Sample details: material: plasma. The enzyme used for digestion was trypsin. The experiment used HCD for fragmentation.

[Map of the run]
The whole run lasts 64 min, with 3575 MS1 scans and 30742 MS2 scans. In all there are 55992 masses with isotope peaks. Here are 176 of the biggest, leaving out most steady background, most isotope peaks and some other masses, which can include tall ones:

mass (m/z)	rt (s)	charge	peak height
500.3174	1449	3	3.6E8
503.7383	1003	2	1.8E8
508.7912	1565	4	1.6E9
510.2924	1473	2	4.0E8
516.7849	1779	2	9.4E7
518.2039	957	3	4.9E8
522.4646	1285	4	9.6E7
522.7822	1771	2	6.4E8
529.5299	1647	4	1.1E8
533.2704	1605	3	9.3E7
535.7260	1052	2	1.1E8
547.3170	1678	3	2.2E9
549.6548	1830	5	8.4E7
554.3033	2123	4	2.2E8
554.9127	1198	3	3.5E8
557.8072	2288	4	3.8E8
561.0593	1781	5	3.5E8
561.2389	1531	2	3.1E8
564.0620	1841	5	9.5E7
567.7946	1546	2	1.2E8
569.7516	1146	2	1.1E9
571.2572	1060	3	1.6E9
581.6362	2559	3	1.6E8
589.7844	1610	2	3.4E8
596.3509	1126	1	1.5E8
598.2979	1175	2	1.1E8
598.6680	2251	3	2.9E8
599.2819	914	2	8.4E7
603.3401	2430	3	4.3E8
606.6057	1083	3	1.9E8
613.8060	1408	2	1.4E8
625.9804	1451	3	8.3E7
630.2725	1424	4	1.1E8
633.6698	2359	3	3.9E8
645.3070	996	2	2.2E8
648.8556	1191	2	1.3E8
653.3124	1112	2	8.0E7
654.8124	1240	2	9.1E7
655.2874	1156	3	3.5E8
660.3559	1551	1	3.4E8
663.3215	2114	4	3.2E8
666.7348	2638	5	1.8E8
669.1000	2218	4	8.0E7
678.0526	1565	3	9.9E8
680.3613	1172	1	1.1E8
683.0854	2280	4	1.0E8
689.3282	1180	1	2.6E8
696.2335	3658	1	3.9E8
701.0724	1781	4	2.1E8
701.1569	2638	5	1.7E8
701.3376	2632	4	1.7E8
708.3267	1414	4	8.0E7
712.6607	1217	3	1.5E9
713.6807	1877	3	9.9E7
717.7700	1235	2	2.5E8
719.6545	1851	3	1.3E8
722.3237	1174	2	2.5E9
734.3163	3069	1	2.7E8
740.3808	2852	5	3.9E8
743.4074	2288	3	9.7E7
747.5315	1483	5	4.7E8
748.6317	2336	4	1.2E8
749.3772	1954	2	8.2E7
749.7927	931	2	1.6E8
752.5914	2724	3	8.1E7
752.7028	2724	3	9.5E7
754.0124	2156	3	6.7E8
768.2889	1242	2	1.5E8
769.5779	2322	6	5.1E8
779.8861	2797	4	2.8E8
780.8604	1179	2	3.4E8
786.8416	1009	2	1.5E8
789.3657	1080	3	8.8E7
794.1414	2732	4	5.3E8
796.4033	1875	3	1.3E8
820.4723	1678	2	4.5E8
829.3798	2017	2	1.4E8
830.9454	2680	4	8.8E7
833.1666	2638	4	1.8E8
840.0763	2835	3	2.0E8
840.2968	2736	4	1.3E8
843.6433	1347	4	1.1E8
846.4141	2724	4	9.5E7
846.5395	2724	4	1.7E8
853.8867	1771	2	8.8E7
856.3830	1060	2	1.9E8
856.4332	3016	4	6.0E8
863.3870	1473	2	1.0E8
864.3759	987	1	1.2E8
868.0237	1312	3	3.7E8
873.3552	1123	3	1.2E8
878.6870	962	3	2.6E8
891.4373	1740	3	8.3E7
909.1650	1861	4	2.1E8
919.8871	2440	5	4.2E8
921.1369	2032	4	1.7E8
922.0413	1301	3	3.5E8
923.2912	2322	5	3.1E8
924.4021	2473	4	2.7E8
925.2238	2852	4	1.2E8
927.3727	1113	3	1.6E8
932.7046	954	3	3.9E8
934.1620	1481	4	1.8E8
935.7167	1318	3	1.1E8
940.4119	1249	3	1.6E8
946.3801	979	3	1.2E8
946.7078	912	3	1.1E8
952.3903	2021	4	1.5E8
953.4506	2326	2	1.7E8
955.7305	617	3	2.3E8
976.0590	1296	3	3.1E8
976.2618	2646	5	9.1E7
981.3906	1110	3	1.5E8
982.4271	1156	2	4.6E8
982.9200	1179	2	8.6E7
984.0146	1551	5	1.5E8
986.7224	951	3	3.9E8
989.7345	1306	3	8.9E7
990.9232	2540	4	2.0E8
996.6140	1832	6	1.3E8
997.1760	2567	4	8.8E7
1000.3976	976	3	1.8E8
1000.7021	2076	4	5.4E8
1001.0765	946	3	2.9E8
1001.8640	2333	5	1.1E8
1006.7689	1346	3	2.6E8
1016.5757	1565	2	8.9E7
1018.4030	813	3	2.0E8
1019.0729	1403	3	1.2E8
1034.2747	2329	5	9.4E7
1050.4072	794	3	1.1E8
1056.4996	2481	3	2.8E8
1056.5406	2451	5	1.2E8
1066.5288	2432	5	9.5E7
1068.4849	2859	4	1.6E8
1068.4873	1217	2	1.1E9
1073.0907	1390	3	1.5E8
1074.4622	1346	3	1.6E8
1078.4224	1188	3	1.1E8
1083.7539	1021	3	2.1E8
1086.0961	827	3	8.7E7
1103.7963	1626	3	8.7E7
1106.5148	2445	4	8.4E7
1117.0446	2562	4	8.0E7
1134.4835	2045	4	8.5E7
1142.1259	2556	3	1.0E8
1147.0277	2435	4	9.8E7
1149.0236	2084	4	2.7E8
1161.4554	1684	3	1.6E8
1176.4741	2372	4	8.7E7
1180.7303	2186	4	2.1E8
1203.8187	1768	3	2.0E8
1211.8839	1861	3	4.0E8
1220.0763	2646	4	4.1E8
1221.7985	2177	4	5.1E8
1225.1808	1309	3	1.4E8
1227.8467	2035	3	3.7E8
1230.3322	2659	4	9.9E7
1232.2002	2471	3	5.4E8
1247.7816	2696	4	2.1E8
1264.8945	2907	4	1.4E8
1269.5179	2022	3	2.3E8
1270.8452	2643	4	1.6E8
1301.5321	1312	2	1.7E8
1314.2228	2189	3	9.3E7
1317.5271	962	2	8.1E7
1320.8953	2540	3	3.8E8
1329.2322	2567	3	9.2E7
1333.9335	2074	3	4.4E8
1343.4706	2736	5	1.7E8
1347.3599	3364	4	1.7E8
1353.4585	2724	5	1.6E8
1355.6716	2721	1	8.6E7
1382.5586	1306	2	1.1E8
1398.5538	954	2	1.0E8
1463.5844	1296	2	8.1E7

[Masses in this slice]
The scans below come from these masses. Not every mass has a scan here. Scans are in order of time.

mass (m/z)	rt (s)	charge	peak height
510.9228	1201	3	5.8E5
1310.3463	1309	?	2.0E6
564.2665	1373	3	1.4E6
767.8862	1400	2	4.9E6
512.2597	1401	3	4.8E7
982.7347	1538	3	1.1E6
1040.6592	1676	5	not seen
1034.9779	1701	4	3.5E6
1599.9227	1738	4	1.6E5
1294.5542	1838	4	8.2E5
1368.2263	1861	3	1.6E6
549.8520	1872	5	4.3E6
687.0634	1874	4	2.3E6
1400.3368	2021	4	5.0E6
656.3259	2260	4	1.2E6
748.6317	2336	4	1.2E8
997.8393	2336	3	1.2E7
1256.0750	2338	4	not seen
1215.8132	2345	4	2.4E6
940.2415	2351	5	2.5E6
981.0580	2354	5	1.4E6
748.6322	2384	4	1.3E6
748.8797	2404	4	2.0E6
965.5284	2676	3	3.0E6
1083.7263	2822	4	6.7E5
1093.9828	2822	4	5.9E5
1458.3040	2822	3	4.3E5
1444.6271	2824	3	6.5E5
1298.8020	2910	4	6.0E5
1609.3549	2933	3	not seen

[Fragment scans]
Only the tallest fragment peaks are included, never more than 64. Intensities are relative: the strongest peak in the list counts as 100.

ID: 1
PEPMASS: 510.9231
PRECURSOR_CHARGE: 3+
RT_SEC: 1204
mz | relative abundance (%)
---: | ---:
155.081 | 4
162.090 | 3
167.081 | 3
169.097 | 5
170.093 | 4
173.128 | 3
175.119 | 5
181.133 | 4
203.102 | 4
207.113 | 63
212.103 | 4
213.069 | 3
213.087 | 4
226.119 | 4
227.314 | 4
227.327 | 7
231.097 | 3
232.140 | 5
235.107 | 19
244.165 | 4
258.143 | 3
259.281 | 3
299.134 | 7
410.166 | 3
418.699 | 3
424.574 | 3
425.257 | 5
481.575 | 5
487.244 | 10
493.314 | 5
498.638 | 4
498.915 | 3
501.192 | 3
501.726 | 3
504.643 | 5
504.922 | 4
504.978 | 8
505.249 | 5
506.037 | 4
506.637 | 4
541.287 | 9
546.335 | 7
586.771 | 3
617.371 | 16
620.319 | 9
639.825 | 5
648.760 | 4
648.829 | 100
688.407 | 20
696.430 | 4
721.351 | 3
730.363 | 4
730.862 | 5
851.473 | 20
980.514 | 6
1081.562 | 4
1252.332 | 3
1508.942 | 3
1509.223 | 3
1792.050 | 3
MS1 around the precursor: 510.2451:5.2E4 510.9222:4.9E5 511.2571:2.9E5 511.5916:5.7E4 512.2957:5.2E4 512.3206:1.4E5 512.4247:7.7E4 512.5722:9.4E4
Ions assigned: y_1 = 175.119; y_2 = 232.140; y_5 = 546.335; y_6 = 617.371; y_7 = 688.407; y_8 = 851.473; y_9 = 980.514; y_10 = 1081.562; y_10^2 = 541.287; y_12^2 = 620.319; y_13^2 = 648.829; y_14^2 = 730.363; y_14^3 = 487.244; b_2 = 235.107; y_13-H2O^2 = 639.825; y_14-H2O^2 = 721.351; a_2 = 207.113; parent-H2O^3 = 504.922; parent-NH3^3 = 505.249; TT internal = 203.102; TE-H2O internal = 213.087; TE internal = 231.097; ASV internal = 258.143; y_14^2 M+1 = 730.862
Candidate peptides:
#1 AYGGTTEYAASVKGR, probability 99%

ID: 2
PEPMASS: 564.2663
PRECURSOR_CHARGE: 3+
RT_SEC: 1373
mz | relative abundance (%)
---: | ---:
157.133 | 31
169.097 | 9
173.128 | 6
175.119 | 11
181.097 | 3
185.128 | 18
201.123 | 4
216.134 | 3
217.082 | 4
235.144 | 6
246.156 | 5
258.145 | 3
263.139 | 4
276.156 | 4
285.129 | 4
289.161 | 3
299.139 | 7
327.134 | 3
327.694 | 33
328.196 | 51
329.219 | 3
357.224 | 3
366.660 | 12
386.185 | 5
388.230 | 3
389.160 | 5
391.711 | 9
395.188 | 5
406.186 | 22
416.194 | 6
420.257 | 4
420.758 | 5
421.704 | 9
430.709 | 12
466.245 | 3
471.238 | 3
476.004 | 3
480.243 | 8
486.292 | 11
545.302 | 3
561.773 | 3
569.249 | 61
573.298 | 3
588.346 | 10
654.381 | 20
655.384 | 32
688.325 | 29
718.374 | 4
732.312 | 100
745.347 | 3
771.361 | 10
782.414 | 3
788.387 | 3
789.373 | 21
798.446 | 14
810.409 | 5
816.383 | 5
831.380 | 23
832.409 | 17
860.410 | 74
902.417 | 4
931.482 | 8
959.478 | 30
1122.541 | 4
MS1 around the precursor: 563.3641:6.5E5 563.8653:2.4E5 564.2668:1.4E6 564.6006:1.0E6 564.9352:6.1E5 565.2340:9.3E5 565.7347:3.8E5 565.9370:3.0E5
Ions assigned: y_1 = 175.119; y_2 = 246.156; y_3 = 406.186; y_4 = 569.249; y_4^2 = 285.129; y_5 = 732.312; y_5^2 = 366.660; y_6 = 831.380; y_6^2 = 416.194; y_7 = 902.417; b_2 = 201.123; b_3 = 357.224; b_5 = 573.298; b_6 = 688.325; b_7 = 789.373; b_7^2 = 395.188; b_8 = 860.410; b_8^2 = 430.709; b_9 = 959.478; b_9^2 = 480.243; b_10 = 1122.541; b_10^2 = 561.773; y_3-NH3 = 389.160; b_7-H2O = 771.361; b_7-H2O^2 = 386.185; b_8-H2O^2 = 421.704; b_9-H2O^2 = 471.238; a_2 = 173.128; a_5 = 545.302; a_9 = 931.482; SE internal = 217.082; VY-CO internal = 235.144; VY internal = 263.139; YY-CO internal = 299.139; YY internal = 327.134
Candidate peptides:
#1 SLRSEDTAVYYC[+57.0215]AR, probability 99%

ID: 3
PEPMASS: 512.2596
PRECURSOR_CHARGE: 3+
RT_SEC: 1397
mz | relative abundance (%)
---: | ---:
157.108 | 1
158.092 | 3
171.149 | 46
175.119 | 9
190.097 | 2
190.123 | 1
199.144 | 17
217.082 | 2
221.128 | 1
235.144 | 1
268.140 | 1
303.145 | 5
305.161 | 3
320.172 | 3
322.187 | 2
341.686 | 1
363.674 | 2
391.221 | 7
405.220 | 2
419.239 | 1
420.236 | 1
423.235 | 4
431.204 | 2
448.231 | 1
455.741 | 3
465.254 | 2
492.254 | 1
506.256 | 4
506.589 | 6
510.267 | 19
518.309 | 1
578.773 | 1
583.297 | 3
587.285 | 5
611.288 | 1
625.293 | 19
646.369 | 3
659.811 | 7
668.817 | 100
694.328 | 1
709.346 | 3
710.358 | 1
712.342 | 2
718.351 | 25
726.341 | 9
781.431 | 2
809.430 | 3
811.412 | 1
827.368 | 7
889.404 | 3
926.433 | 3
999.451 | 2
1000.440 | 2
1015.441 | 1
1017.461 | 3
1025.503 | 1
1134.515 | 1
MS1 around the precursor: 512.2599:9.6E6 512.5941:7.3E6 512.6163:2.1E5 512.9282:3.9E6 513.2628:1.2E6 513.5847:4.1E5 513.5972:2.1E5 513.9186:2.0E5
Ions assigned: y_1 = 175.119; y_2 = 322.187; y_3 = 423.235; y_4 = 510.267; y_5 = 625.293; y_6 = 726.341; y_6^2 = 363.674; y_7 = 889.404; y_8 = 1017.461; y_9^2 = 587.285; y_10^2 = 668.817; y_11^2 = 718.351; b_2 = 199.144; b_4 = 518.309; b_5 = 646.369; b_6 = 809.430; b_6^2 = 405.220; b_7^2 = 455.741; b_8 = 1025.503; y_1-H2O = 157.108; y_1-NH3 = 158.092; y_2-NH3 = 305.161; y_4-H2O = 492.254; y_8-H2O = 999.451; y_8-NH3 = 1000.440; y_9-NH3^2 = 578.773; y_10-H2O^2 = 659.811; y_11-H2O^2 = 709.346; a_2 = 171.149; a_6 = 781.431; parent-H2O^3 = 506.256; parent-NH3^3 = 506.589; TD internal = 217.082; YR internal = 320.172; VYR internal = 419.239; YRQ internal = 448.231
Candidate peptides:
#1 VVYRQYTDSTFR, probability 99%

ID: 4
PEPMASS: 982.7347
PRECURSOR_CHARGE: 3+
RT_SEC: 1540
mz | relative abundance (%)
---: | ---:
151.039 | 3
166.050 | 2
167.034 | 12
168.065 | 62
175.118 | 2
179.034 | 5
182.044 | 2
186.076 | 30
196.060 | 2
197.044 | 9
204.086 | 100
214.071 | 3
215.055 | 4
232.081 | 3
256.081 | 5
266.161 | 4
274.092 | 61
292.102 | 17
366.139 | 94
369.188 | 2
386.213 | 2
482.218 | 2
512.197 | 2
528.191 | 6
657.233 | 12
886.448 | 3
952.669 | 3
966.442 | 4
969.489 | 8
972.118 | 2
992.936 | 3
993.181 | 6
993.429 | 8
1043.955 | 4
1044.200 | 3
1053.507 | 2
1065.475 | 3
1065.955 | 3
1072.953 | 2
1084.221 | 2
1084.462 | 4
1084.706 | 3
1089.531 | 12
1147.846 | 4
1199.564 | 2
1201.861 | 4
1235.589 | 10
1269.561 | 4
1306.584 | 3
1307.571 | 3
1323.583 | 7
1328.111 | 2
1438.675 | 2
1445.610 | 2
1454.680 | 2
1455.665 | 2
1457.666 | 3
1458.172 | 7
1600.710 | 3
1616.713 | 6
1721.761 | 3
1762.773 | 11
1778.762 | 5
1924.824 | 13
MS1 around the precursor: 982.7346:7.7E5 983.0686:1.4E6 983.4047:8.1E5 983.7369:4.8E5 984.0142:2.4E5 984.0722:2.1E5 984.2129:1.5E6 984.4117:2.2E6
Ions assigned: y_1 = 175.118; y_3 = 386.213; y_3-NH3 = 369.188; HexNAc-2H2O = 168.065; HexNAc-H2O = 186.076; HexNAc = 204.086; NeuAc-H2O = 274.092; NeuAc = 292.102; HexHexNAc = 366.139; HexHexNAcFuc = 512.197; Hex2HexNAc = 528.191; HexHexNAcNeuAc = 657.233; Y0 = 886.448; Y1 = 1089.531; Y1+Fuc = 1235.589; Y2+Fuc = 1438.675; Y3 = 1454.680; Y4 = 1616.713; Y5 = 1778.762
Candidate peptides:
#1 N[+2059.7349]WSLPNR, probability 90%

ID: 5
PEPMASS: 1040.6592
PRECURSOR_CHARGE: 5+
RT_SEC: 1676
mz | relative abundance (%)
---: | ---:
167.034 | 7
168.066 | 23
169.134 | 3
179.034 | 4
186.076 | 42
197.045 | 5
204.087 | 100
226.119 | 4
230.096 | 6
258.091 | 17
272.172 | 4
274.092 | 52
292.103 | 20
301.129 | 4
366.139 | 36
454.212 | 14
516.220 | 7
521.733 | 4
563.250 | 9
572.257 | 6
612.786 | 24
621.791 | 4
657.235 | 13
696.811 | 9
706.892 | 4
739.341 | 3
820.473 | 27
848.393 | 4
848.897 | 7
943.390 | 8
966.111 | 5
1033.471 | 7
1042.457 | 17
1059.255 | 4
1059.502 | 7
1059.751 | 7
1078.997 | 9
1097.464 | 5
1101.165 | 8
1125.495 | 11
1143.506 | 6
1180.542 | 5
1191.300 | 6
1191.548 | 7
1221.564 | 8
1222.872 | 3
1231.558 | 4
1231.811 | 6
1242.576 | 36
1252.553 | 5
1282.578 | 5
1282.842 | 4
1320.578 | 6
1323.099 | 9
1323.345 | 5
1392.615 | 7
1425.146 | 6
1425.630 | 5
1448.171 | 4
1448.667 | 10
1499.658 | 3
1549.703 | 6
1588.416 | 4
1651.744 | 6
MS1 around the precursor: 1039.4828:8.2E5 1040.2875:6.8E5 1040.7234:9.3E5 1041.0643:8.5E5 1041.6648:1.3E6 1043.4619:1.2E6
Ions assigned: no ion series assigned
Candidate peptides: unassigned

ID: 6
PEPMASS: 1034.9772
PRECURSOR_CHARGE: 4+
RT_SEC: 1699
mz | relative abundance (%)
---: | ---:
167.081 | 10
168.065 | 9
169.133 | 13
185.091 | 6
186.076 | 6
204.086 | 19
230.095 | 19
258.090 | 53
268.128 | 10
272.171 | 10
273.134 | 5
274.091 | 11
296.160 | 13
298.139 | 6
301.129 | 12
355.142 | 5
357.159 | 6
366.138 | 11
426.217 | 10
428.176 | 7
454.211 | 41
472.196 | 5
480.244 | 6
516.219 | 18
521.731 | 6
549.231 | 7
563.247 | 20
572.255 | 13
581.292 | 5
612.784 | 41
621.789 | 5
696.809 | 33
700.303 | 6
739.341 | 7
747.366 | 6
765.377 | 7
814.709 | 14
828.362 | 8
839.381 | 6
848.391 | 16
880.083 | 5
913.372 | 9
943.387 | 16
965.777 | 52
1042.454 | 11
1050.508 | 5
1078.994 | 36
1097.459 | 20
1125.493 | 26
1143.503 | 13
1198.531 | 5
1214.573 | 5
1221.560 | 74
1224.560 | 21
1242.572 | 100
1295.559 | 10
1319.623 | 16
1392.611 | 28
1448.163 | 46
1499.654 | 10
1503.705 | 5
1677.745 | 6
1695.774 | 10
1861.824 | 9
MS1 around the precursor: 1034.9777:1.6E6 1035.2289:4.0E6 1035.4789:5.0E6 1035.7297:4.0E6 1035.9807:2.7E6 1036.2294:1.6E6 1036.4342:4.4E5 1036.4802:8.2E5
Ions assigned: y_2 = 272.171; y_7 = 913.372; y_9 = 1097.459; y_9^2 = 549.231; y_11 = 1295.559; y_12 = 1392.611; y_12^2 = 696.809; y_15 = 1677.745; y_15^2 = 839.381; y_17 = 1861.824; y_20^2 = 1078.994; y_23^2 = 1221.560; y_23^3 = 814.709; y_25^2 = 1319.623; y_25^3 = 880.083; y_27^2 = 1448.163; y_27^3 = 965.777; b_2 = 301.129; b_4 = 516.219; b_6 = 700.303; b_7 = 828.362; b_8 = 943.387; b_8^2 = 472.196; b_9 = 1042.454; b_9^2 = 521.731; b_10 = 1143.503; b_10^2 = 572.255; b_11 = 1242.572; b_11^2 = 621.789; b_13 = 1499.654; b_15 = 1695.774; b_15^2 = 848.391; b_10-H2O = 1125.493; b_10-H2O^2 = 563.247; b_11-H2O = 1224.560; b_11-H2O^2 = 612.784; a_2 = 273.134; a_11 = 1214.573; PS-H2O internal = 167.081; PS internal = 185.091; PC[+57.0215]-CO internal = 230.095; PC[+57.0215] internal = 258.090; TPP internal = 296.160; PC[+57.0215]P internal = 355.142; VPC[+57.0215] internal = 357.159; PSQD internal = 428.176; VPC[+57.0215]P internal = 454.211; PSTPP internal = 480.244; PSTPPT internal = 581.292
Candidate peptides:
#1 HYTNPSQDVTVPC[+57.0215]PVPSTPPTPSPSTPPTPSPSC[+57.0215]C[+57.0215]HPR, probability 99%

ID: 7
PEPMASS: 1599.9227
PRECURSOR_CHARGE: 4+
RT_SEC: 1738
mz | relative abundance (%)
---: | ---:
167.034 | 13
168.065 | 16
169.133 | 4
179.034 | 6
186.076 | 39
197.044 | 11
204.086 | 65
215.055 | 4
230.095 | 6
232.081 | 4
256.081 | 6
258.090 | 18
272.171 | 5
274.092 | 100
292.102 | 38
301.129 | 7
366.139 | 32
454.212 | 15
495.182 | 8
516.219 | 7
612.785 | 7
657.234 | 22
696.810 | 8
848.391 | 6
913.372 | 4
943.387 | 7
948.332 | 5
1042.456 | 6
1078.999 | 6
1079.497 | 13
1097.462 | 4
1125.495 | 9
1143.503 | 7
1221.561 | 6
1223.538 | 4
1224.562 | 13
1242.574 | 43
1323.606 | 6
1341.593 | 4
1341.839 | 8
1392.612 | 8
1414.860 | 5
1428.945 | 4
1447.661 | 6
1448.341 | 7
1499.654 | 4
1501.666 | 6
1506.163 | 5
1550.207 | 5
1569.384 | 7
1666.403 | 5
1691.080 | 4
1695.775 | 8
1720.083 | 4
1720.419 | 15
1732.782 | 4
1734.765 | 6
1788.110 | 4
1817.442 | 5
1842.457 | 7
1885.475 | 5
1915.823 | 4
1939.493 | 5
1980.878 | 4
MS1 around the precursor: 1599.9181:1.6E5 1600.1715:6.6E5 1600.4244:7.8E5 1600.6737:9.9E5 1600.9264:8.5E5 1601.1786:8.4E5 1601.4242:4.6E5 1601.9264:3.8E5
Ions assigned: no ion series assigned
Candidate peptides: unidentified

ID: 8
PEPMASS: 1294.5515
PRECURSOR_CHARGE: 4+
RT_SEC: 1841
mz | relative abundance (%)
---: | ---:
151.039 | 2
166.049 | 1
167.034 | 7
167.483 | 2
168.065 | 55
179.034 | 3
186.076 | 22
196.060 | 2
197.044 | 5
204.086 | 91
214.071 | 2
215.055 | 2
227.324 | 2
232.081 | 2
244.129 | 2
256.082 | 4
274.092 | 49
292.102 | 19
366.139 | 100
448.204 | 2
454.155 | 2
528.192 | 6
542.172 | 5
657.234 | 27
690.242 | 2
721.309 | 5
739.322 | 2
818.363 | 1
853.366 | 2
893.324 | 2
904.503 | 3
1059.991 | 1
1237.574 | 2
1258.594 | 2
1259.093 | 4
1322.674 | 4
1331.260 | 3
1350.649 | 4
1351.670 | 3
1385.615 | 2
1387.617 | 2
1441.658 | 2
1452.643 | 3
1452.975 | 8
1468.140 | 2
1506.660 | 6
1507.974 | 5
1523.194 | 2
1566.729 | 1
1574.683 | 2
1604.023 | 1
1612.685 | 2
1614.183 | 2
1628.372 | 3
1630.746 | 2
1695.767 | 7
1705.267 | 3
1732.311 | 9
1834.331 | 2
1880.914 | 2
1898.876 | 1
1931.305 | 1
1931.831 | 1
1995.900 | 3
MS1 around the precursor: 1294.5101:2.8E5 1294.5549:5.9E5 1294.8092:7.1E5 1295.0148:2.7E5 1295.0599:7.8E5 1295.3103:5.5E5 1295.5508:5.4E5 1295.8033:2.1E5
Ions assigned: y_4 = 448.204; y_6 = 739.322; y_7 = 853.366; b_5 = 721.309; b_6 = 818.363; b_10 = 1237.574; b_11 = 1350.649; HexNAc-2H2O = 168.065; HexNAc-H2O = 186.076; HexNAc = 204.086; HexHexNAc = 366.139; Hex2HexNAc = 528.192; Y0^2 = 1630.746; Y1^2 = 1732.311; Y4^2 = 1995.900
Candidate peptides:
#1 REQFC[+57.0215]PPPPQIPNAQNMTTTVNYQDGEK with an N-glycan of about 1915 Da, composition not settled, probability 90%

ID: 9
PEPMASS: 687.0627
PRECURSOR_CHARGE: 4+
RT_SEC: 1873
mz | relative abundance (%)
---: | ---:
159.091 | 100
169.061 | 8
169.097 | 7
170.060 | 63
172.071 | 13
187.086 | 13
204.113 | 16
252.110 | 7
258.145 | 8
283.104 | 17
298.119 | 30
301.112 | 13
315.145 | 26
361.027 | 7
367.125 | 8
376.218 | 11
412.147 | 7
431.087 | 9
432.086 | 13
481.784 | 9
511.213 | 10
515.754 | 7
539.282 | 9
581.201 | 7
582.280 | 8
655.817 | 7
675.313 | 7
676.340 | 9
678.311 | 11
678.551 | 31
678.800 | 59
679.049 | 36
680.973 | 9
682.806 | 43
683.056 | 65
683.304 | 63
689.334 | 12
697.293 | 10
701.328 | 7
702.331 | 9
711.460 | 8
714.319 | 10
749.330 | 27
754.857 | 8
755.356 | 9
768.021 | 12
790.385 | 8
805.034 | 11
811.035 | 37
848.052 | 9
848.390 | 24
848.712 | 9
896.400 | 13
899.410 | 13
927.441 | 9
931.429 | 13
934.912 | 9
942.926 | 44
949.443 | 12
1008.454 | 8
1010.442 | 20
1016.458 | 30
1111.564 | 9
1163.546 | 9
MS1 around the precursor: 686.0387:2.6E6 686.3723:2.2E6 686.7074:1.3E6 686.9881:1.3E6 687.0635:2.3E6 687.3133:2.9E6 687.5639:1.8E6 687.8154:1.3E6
Ions assigned: y_3 = 376.218; y_4 = 539.282; y_5 = 676.340; y_6 = 790.385; y_7 = 927.441; y_9 = 1111.564; y_11^2 = 689.334; y_12^2 = 754.857; y_15^2 = 899.410; y_16^2 = 942.926; y_17^2 = 1016.458; y_20^3 = 768.021; y_21^3 = 811.035; b_2 = 315.145; b_6 = 714.319; y_2-NH3 = 258.145; b_2-NH3 = 298.119; b_6-NH3 = 697.293; parent-NH3^4 = 682.806; EGN-H2O internal = 283.104; EGN internal = 301.112; W immonium = 159.091; parent-NH3^4 M+1 = 683.056; parent-NH3^4 M+2 = 683.304; y_12^2 M+1 = 755.356
Candidate peptides:
#1 WQEGNVFSCSVMHEALHNHYTQK, probability 99%

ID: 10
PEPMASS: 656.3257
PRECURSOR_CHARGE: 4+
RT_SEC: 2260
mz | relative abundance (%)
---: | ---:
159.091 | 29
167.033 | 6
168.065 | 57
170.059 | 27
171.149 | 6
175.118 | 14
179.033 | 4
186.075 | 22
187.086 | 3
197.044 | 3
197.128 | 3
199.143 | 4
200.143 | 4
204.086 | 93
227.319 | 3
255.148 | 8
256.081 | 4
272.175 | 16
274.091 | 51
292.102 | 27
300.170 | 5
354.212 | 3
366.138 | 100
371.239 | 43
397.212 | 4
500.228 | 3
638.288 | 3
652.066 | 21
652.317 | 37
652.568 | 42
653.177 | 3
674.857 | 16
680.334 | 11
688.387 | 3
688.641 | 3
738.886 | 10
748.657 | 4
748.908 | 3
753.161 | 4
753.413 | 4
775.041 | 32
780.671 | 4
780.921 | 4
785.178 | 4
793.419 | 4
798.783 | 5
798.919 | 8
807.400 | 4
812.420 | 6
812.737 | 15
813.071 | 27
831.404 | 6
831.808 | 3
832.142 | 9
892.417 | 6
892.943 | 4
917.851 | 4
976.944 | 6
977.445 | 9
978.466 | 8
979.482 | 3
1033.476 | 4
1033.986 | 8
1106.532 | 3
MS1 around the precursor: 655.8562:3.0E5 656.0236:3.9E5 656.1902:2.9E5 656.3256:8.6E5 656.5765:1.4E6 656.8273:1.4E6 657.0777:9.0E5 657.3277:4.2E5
Ions assigned: y_1 = 175.118; y_3 = 371.239; y_11^2 = 674.857; y_12^2 = 738.886; y_13^2 = 812.420; y_18^3 = 775.041; y_19^3 = 812.737; b_2 = 300.170; b_7^2 = 500.228; y_3-NH3 = 354.212; a_2 = 272.175; parent-NH3^4 = 652.066; W immonium = 159.091; parent-NH3^4 M+1 = 652.317; parent-NH3^4 M+2 = 652.568; y_19^3 M+1 = 813.071
Candidate peptides:
#1 WLGRYYC[+57.0215]FQGNQFLRFDPVR, probability 90%

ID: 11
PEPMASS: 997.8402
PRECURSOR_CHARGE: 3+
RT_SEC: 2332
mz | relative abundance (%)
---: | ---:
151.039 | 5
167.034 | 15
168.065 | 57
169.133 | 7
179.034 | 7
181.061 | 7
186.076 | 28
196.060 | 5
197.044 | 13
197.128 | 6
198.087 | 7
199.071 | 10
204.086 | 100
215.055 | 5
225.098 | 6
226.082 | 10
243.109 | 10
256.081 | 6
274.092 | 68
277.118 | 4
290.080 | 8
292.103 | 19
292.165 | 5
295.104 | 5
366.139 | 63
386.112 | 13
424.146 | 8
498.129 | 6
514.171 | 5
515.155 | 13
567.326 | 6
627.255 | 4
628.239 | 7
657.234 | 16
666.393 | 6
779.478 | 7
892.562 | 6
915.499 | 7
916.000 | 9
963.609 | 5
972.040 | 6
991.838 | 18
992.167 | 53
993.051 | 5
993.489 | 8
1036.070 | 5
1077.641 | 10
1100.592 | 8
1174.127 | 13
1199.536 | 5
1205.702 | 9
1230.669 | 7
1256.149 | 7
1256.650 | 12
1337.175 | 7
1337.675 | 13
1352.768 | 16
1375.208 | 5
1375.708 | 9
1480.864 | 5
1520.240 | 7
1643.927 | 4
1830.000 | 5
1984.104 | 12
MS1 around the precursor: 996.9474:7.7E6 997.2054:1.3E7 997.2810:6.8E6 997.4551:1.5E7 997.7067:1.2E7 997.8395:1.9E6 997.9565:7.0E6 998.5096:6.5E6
Ions assigned: y_4 = 567.326; y_5 = 666.393; y_6 = 779.478; y_7 = 892.562; y_9 = 1077.641; y_10 = 1205.702; y_11 = 1352.768; y_12 = 1480.864; y_13 = 1643.927; y_15 = 1830.000; y_15^2 = 915.499; y_16^2 = 972.040; y_17^2 = 1036.070; y_18^2 = 1100.592; y_19^2 = 1174.127; y_20^2 = 1230.669; y_22^2 = 1375.208; b_2 = 243.109; b_2-H2O = 225.098; b_2-NH3 = 226.082; b_3-NH3 = 386.112; b_4-H2O = 514.171; b_4-NH3 = 515.155; b_5-H2O = 627.255; b_5-NH3 = 628.239; parent-H2O^3 = 991.838; parent-NH3^3 = 992.167; y_15^2 M+1 = 916.000; y_22^2 M+1 = 1375.708
Candidate peptides:
#1 QNC[+57.0215]ELFEQLGEYKFQNALLVRYTK, probability 99%

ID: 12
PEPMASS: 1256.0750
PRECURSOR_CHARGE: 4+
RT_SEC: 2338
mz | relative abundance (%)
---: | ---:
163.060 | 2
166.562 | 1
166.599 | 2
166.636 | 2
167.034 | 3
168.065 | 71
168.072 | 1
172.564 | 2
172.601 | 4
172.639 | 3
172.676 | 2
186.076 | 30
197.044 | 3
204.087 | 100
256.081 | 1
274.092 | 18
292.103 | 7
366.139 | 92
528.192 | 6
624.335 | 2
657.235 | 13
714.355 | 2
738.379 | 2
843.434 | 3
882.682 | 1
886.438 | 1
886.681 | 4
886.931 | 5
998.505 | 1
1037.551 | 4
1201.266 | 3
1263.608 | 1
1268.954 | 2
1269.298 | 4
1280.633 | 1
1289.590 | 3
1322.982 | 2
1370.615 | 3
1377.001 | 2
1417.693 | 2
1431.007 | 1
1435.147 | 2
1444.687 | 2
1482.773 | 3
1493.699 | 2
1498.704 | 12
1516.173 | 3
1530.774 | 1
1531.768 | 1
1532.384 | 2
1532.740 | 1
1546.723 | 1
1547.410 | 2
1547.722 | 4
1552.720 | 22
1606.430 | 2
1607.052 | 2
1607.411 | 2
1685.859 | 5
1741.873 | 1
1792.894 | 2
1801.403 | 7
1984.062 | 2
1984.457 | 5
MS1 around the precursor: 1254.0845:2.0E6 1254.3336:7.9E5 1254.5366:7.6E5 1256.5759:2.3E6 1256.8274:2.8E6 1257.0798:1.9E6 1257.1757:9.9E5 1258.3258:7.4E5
Ions assigned: y_5 = 624.335; y_6 = 738.379; y_8 = 1037.551; y_10 = 1280.633; y_11 = 1417.693; y_12 = 1530.774; y_10-NH3 = 1263.608; HexNAc-2H2O = 168.065; HexNAc-H2O = 186.076; HexNAc = 204.087; HexHexNAc = 366.139; Hex2HexNAc = 528.192; Y1^3 = 1201.266; Y2^3 = 1268.954; Y3^3 = 1322.982; Y4^3 = 1377.001; Y5^3 = 1431.007; Y1^2 = 1801.403; Y2^3 M+1 = 1269.298; y_12 M+1 = 1531.768
Candidate peptides:
#1 EEQYNSTYRVVSVLTVLHQDWLNGKEYK carrying about 1623 Da of N-glycan of unsettled composition, probability 90%

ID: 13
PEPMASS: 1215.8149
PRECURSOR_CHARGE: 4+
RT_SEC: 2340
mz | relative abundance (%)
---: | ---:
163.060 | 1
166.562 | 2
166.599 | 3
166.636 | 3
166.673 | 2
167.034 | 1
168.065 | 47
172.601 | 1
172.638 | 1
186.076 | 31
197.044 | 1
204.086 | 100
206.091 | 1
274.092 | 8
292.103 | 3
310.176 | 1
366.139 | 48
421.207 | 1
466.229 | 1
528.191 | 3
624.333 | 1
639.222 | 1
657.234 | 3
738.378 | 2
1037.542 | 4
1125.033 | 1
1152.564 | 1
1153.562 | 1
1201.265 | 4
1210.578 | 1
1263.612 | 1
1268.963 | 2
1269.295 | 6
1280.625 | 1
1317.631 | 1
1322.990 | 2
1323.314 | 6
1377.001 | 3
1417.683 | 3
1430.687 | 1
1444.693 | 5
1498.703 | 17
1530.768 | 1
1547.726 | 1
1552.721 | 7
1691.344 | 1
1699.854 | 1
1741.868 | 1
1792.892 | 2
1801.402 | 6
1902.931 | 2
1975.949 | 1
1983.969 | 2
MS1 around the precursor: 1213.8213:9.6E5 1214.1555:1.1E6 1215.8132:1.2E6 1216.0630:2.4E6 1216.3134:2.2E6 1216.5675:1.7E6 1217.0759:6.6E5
Ions assigned: y_2 = 310.176; y_5 = 624.333; y_6 = 738.378; y_8 = 1037.542; y_9 = 1152.564; y_10 = 1280.625; y_11 = 1417.683; y_12 = 1530.768; y_3-H2O = 421.207; HexNAc-2H2O = 168.065; HexNAc-H2O = 186.076; HexNAc = 204.086; HexHexNAc = 366.139; Hex2HexNAc = 528.191; Y1^3 = 1201.265; Y2^3 = 1268.963; Y4^3 = 1377.001; Y0^2 = 1699.854; Y1^2 = 1801.402; Y2^2 = 1902.931; Y3^2 = 1983.969; y_9 M+1 = 1153.562; Y2^3 M+1 = 1269.295
Candidate peptides:
#1 EEQYNSTYRVVSVLTVLHQDWLNGKEYK plus an N-glycan near 1461 Da; its composition is open, taking the precursor as the M+1 isotope peak, probability 90%

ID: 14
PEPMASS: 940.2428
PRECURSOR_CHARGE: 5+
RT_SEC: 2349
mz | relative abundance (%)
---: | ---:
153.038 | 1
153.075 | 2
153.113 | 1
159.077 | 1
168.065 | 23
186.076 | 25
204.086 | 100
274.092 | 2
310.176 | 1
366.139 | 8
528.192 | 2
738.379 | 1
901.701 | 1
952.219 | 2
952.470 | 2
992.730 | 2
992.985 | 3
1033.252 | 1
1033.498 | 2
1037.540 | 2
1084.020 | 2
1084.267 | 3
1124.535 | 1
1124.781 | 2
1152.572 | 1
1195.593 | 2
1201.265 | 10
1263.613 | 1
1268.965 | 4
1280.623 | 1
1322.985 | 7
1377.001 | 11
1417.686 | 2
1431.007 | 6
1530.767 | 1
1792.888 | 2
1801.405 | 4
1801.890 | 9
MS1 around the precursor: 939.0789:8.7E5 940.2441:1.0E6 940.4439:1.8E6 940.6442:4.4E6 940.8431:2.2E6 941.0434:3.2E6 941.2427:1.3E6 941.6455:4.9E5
Ions assigned: y_2 = 310.176; y_6 = 738.379; y_8 = 1037.540; y_9 = 1152.572; y_10 = 1280.623; y_11 = 1417.686; y_12 = 1530.767; y_10-NH3 = 1263.613; HexNAc-2H2O = 168.065; HexNAc-H2O = 186.076; HexNAc = 204.086; HexHexNAc = 366.139; Hex2HexNAc = 528.192; Y1^3 = 1201.265; Y2^3 = 1268.965; Y3^3 = 1322.985; Y4^3 = 1377.001; Y5^3 = 1431.007; Y1^2 = 1801.405
Candidate peptides:
#1 EEQYN[+1298.4760]STYRVVSVLTVLHQDWLNGKEYK, probability 90%

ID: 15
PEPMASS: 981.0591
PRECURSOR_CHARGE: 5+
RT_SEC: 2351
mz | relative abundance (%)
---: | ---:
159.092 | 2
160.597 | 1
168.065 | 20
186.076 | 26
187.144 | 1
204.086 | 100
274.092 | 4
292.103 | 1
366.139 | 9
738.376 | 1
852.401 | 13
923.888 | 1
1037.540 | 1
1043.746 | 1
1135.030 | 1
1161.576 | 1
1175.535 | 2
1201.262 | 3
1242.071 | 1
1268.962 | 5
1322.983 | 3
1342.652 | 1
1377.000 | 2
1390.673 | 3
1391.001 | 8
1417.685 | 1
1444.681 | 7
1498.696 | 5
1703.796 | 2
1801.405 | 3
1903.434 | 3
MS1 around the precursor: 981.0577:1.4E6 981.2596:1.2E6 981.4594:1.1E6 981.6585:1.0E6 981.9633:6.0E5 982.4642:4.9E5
Ions assigned: no ion series assigned
Candidate peptides: not identified

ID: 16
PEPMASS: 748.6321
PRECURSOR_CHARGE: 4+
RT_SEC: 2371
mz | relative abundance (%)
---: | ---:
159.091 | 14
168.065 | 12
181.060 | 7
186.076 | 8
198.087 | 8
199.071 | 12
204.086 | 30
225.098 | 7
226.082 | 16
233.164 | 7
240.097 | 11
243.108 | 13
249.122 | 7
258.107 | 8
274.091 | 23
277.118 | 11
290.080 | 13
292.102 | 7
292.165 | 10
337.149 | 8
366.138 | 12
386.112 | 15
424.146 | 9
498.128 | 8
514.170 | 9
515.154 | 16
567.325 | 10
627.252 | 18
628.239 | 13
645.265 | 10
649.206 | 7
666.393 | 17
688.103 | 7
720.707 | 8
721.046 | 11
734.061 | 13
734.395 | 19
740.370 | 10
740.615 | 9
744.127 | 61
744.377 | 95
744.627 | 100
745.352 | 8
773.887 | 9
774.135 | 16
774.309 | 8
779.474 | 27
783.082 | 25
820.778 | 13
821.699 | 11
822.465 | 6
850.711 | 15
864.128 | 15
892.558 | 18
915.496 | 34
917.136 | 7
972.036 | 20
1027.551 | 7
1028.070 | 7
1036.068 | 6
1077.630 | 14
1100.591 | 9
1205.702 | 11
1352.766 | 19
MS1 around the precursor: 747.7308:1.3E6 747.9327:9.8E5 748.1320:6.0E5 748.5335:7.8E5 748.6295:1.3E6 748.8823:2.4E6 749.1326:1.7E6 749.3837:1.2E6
Same neutral mass as scan 11, at another charge. The peaks in common include scan 11's y_7, y_9, y_10, y_11, y_15^2, y_16^2, y_17^2 and y_18^2.
Ions assigned: y_4 = 567.325; y_5 = 666.393; y_6 = 779.474; y_7 = 892.558; y_9 = 1077.630; y_10 = 1205.702; y_11 = 1352.766; y_13^2 = 822.465; y_15^2 = 915.496; y_16^2 = 972.036; y_17^2 = 1036.068; y_18^2 = 1100.591; y_18^3 = 734.061; y_19^3 = 783.082; y_20^3 = 820.778; y_22^3 = 917.136; y_22^4 = 688.103; b_2 = 243.108; b_5 = 645.265; y_17-NH3^2 = 1027.551; b_2-H2O = 225.098; b_2-NH3 = 226.082; b_3-NH3 = 386.112; b_4-H2O = 514.170; b_4-NH3 = 515.154; b_5-H2O = 627.252; b_5-NH3 = 628.239; parent-H2O^4 = 744.127; parent-NH3^4 = 744.377; EQ-H2O internal = 240.097; FE-CO internal = 249.122; EQ internal = 258.107; FE internal = 277.118; C[+57.0215]E internal = 290.080; YK internal = 292.165; y_18^3 M+1 = 734.395; parent-NH3^4 M+1 = 744.627
Candidate peptides:
#1 QNC[+57.0215]ELFEQLGEYKFQNALLVRYTK, probability 99%

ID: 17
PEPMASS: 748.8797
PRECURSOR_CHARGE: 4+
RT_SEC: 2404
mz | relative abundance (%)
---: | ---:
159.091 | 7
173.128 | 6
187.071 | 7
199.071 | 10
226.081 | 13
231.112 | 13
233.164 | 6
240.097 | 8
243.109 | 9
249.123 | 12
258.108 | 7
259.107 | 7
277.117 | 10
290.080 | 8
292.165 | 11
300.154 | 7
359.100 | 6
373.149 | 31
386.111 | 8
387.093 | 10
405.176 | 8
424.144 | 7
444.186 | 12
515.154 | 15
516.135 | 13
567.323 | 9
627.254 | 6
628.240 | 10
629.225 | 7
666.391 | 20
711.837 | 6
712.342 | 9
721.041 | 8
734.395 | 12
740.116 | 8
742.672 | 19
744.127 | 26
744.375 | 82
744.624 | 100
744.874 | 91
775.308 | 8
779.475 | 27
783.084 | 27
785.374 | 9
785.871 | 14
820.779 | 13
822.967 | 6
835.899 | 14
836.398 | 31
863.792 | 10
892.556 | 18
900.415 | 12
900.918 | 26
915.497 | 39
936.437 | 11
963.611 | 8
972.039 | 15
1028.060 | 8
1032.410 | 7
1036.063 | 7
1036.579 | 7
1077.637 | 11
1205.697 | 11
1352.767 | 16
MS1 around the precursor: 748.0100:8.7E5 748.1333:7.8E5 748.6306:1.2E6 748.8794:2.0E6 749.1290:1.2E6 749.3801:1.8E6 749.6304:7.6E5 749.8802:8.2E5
Ions assigned: y_4 = 567.323; y_5 = 666.391; y_6 = 779.475; y_7 = 892.556; y_9 = 1077.637; y_10 = 1205.697; y_11 = 1352.767; y_15^2 = 915.497; y_16^2 = 972.039; y_17^2 = 1036.063; y_19^3 = 783.084; y_20^3 = 820.779; y_21^3 = 863.792; b_2 = 243.109; b_2-NH3 = 226.081; b_3-NH3 = 386.111; b_4-NH3 = 515.154; b_5-H2O = 627.254; b_5-NH3 = 628.240; b_6-NH3 = 775.308; b_8-NH3 = 1032.410; parent-H2O^4 = 744.127; parent-NH3^4 = 744.375; GE internal = 187.071; EQ-H2O internal = 240.097; FE-CO internal = 249.123; EQ internal = 258.108; FE-H2O internal = 259.107; FE internal = 277.117; C[+57.0215]E internal = 290.080; YK internal = 292.165; LGE internal = 300.154; FEQ internal = 405.176; parent-NH3^4 M+1 = 744.624; parent-NH3^4 M+2 = 744.874
Candidate peptides:
#1 QNC[+57.0215]ELFEQLGEYKFQNALLVRYTK with an M+1 precursor, probability 60%
#2 QN[+0.9840]C[+57.0215]ELFEQLGEYKFQNALLVRYTK, probability 25%
#3 other, probability 15%

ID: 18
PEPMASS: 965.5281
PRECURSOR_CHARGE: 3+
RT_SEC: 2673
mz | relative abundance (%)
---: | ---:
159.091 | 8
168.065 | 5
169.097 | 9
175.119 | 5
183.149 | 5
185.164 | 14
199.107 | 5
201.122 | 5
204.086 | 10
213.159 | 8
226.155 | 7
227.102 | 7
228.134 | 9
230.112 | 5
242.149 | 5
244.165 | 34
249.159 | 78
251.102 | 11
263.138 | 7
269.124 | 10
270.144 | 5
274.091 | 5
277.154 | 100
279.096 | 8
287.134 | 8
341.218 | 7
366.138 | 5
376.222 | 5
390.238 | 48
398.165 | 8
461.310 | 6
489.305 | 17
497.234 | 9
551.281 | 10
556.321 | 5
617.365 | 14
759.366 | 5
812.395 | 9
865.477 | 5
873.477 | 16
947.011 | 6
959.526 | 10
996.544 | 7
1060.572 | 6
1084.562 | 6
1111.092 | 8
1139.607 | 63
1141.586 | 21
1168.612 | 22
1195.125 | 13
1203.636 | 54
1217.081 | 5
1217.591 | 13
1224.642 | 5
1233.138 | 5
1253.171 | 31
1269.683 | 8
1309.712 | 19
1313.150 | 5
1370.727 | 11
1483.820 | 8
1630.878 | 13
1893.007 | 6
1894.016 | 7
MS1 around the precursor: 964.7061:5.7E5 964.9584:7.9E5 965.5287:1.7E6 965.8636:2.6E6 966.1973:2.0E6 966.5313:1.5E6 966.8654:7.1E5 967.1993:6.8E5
Ions assigned: y_2 = 244.165; y_5 = 551.281; y_10 = 1084.562; y_11 = 1141.586; y_12 = 1269.683; y_13 = 1370.727; y_14 = 1483.820; y_15 = 1630.878; y_16^2 = 865.477; y_17 = 1893.007; y_17^2 = 947.011; y_18^2 = 996.544; y_19^2 = 1060.572; y_20^2 = 1111.092; y_21^2 = 1139.607; y_22^2 = 1203.636; y_23^2 = 1253.171; y_24^2 = 1309.712; y_24^3 = 873.477; b_2 = 277.154; b_3 = 390.238; b_4 = 489.305; b_5 = 617.365; y_2-H2O = 226.155; y_22-NH3^2 = 1195.125; a_2 = 249.159; a_4 = 461.310; parent-H2O^3 = 959.526; LV-CO internal = 185.164; LV internal = 213.159; VQ internal = 228.134; TQ internal = 230.112; VY internal = 263.138; QGT-H2O internal = 269.124; QGT internal = 287.134; LVQ internal = 341.218; YLV internal = 376.222; y_17 M+1 = 1894.016
Candidate peptides:
#1 LYLVQGTQVYVFLTKGGYTLVSGYPK, probability 99%

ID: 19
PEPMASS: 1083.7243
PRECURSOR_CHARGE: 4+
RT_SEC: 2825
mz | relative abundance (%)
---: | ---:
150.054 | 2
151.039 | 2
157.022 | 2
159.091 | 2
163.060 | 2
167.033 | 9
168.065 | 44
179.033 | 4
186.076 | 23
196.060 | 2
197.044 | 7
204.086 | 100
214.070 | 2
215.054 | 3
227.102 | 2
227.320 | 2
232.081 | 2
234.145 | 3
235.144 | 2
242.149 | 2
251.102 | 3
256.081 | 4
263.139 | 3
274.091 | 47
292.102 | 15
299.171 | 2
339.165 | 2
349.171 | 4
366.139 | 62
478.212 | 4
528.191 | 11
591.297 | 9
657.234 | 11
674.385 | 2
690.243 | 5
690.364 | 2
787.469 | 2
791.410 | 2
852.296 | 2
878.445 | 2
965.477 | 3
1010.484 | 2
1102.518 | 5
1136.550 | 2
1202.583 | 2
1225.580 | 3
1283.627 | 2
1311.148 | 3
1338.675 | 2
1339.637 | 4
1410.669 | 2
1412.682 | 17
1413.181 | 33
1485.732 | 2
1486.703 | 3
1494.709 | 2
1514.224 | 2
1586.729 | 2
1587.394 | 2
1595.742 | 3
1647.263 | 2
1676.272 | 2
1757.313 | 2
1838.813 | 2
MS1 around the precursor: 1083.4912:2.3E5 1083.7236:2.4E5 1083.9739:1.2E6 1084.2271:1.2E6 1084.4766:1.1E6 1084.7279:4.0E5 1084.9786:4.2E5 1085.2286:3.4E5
Ions assigned: y_2 = 234.145; y_3 = 349.171; y_4 = 478.212; y_5 = 591.297; y_6 = 690.364; y_7 = 791.410; y_8 = 878.445; y_9 = 965.477; y_11 = 1136.550; b_2 = 263.139; b_6 = 674.385; b_7 = 787.469; b_10 = 1225.580; b_11 = 1338.675; b_12 = 1485.732; a_2 = 235.144; HexNAc-2H2O = 168.065; HexNAc-H2O = 186.076; HexNAc = 204.086; NeuAc-H2O = 274.091; NeuAc = 292.102; HexHexNAc = 366.139; Hex2HexNAc = 528.191; HexHexNAcNeuAc = 657.234; Y0^2 = 1311.148; Y1^2 = 1412.682; Y2^2 = 1514.224; Y4^2 = 1676.272; Y5^2 = 1757.313; LQ internal = 242.149; LQG internal = 299.171; Y1^2 M+1 = 1413.181
Candidate peptides:
#1 VYLQGLIDC[+57.0215]YLFGNSSTVLEDSK, glycosylated (about 1711 Da of glycan, composition uncertain), probability 90%

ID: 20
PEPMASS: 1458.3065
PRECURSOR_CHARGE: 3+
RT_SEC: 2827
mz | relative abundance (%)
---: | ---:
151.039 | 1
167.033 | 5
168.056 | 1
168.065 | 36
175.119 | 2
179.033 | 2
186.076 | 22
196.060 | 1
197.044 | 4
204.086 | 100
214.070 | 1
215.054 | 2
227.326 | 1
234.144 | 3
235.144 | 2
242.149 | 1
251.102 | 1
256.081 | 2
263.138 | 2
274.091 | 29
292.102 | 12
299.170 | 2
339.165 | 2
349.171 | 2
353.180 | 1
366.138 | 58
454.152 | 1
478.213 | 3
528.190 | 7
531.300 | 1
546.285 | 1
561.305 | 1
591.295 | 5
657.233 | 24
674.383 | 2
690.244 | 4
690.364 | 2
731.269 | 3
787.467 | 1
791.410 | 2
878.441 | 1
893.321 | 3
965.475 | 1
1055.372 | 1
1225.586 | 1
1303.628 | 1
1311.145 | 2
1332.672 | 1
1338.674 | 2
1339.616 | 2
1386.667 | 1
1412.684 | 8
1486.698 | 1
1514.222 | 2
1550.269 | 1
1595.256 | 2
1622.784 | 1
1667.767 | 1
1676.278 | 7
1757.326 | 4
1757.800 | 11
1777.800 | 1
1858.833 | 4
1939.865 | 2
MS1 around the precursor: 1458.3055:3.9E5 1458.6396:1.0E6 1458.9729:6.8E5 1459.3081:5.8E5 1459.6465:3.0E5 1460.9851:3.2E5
Ions assigned: y_2 = 234.144; y_3 = 349.171; y_4 = 478.213; y_5 = 591.295; y_6 = 690.364; y_7 = 791.410; y_8 = 878.441; y_9 = 965.475; b_2 = 263.138; b_5 = 561.305; b_6 = 674.383; b_7 = 787.467; b_10 = 1225.586; b_11 = 1338.674; a_2 = 235.144; HexNAc-2H2O = 168.065; HexNAc-H2O = 186.076; HexNAc = 204.086; NeuAc-H2O = 274.091; NeuAc = 292.102; HexHexNAc = 366.138; Hex2HexNAc = 528.190; HexHexNAcNeuAc = 657.233; Y0^2 = 1311.145; Y1^2 = 1412.684; Y2^2 = 1514.222; Y3^2 = 1595.256; Y4^2 = 1676.278; LQ internal = 242.149; LQG internal = 299.170
Candidate peptides:
#1 VYLQGLIDC[+57.0215]YLFGN[+1751.6242]SSTVLEDSK, probability 90%

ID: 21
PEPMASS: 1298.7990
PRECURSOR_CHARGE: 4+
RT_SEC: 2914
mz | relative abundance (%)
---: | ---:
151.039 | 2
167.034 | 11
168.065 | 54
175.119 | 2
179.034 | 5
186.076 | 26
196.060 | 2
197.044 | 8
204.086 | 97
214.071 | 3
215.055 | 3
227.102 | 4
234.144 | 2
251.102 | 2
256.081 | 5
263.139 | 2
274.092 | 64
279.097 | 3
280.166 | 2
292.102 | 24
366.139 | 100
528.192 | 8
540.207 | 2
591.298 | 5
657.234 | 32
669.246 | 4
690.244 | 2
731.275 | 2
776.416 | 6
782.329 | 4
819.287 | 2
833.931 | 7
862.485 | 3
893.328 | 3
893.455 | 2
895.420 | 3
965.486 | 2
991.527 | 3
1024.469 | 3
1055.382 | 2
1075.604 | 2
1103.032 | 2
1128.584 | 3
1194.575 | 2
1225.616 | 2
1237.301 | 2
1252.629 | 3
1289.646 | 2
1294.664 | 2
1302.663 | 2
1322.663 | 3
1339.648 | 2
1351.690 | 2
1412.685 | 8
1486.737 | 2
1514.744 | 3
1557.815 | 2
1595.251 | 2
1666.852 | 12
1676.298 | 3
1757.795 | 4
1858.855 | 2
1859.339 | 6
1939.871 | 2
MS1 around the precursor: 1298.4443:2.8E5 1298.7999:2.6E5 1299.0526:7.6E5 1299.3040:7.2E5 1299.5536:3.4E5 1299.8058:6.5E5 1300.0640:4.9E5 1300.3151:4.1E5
Ions assigned: y_2 = 234.144; y_5 = 591.298; y_9 = 965.486; b_2 = 263.139; b_10 = 1225.616; y_22-H2O^2 = 1252.629; HexNAc-2H2O = 168.065; HexNAc-H2O = 186.076; HexNAc = 204.086; NeuAc-H2O = 274.092; NeuAc = 292.102; HexHexNAc = 366.139; Hex2HexNAc = 528.192; HexHexNAcNeuAc = 657.234; Y1^2 = 1412.685; Y3^2 = 1595.251; Y4^2 = 1676.298
Candidate peptides:
#1 VYLQGLIDC[+57.0215]YLFGNSSTVLEDSK with an N-glycan of about 2571 Da, composition not settled, probability 90%

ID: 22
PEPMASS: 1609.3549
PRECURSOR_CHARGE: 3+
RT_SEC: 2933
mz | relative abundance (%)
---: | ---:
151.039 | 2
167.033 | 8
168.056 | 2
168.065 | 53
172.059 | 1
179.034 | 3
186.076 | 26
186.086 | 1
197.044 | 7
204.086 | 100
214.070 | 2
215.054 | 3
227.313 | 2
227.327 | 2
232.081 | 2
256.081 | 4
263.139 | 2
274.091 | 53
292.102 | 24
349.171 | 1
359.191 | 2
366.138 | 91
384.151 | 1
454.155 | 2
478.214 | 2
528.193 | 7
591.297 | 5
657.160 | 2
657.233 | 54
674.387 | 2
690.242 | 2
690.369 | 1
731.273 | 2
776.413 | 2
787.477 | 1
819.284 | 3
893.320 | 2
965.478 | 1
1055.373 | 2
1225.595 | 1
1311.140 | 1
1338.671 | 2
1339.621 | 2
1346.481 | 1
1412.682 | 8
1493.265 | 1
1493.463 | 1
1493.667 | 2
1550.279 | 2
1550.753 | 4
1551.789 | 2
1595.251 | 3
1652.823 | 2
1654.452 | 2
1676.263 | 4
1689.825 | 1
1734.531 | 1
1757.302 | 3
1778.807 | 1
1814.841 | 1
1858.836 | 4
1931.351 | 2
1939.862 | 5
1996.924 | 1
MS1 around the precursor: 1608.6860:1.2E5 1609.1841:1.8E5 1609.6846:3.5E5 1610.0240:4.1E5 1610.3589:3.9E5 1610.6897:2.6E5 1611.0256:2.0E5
Ions assigned: y_3 = 349.171; y_4 = 478.214; y_5 = 591.297; y_6 = 690.369; y_9 = 965.478; b_2 = 263.139; b_6 = 674.387; b_7 = 787.477; b_10 = 1225.595; b_11 = 1338.671; HexNAc-2H2O = 168.065; HexNAc-H2O = 186.076; HexNAc = 204.086; NeuAc-H2O = 274.091; NeuAc = 292.102; HexHexNAc = 366.138; Hex2HexNAc = 528.193; HexHexNAcNeuAc = 657.233; Y0^2 = 1311.140; Y1^2 = 1412.682; Y3^2 = 1595.251; Y4^2 = 1676.263; Y5^2 = 1757.302; QG internal = 186.086
Candidate peptides:
#1 VYLQGLIDC[+57.0215]YLFGN[+2204.7724]SSTVLEDSK, probability 90%

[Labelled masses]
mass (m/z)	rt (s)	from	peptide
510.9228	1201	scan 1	AYGGTTEYAASVKGR
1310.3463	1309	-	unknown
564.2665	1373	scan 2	SLRSEDTAVYYC[+57.0215]AR
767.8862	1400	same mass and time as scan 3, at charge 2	VVYRQYTDSTFR
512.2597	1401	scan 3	VVYRQYTDSTFR
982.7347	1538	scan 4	N[+2059.7349]WSLPNR
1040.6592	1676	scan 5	unknown
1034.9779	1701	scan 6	HYTNPSQDVTVPC[+57.0215]PVPSTPPTPSPSTPPTPSPSC[+57.0215]C[+57.0215]HPR
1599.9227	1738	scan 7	unknown
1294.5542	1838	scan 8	REQFC[+57.0215]PPPPQIPNAQNMTTTVNYQDGEK plus an N-glycan near 1915 Da; its composition is open
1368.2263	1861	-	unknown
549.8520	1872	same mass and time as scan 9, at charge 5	WQEGNVFSCSVMHEALHNHYTQK
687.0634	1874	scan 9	WQEGNVFSCSVMHEALHNHYTQK
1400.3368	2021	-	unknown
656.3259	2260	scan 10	WLGRYYC[+57.0215]FQGNQFLRFDPVR
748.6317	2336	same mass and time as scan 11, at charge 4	QNC[+57.0215]ELFEQLGEYKFQNALLVRYTK
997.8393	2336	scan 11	QNC[+57.0215]ELFEQLGEYKFQNALLVRYTK
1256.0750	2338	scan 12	EEQYNSTYRVVSVLTVLHQDWLNGKEYK, glycosylated (about 1623 Da of glycan, composition uncertain)
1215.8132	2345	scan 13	EEQYNSTYRVVSVLTVLHQDWLNGKEYK with an N-glycan of about 1461 Da, composition not settled, taking the precursor as the M+1 isotope peak
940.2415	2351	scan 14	EEQYN[+1298.4760]STYRVVSVLTVLHQDWLNGKEYK
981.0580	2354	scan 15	unknown
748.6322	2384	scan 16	QNC[+57.0215]ELFEQLGEYKFQNALLVRYTK
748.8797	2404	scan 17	QNC[+57.0215]ELFEQLGEYKFQNALLVRYTK with an M+1 precursor (modification uncertain)
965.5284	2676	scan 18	LYLVQGTQVYVFLTKGGYTLVSGYPK
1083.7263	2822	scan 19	VYLQGLIDC[+57.0215]YLFGNSSTVLEDSK plus an N-glycan near 1711 Da; its composition is open
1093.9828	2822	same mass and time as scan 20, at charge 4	VYLQGLIDC[+57.0215]YLFGN[+1751.6242]SSTVLEDSK
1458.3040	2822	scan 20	VYLQGLIDC[+57.0215]YLFGN[+1751.6242]SSTVLEDSK
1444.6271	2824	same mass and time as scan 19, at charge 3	VYLQGLIDC[+57.0215]YLFGNSSTVLEDSK, glycosylated (about 1711 Da of glycan, composition uncertain)
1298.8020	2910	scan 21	VYLQGLIDC[+57.0215]YLFGNSSTVLEDSK carrying about 2571 Da of N-glycan of unsettled composition
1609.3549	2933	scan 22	VYLQGLIDC[+57.0215]YLFGN[+2204.7724]SSTVLEDSK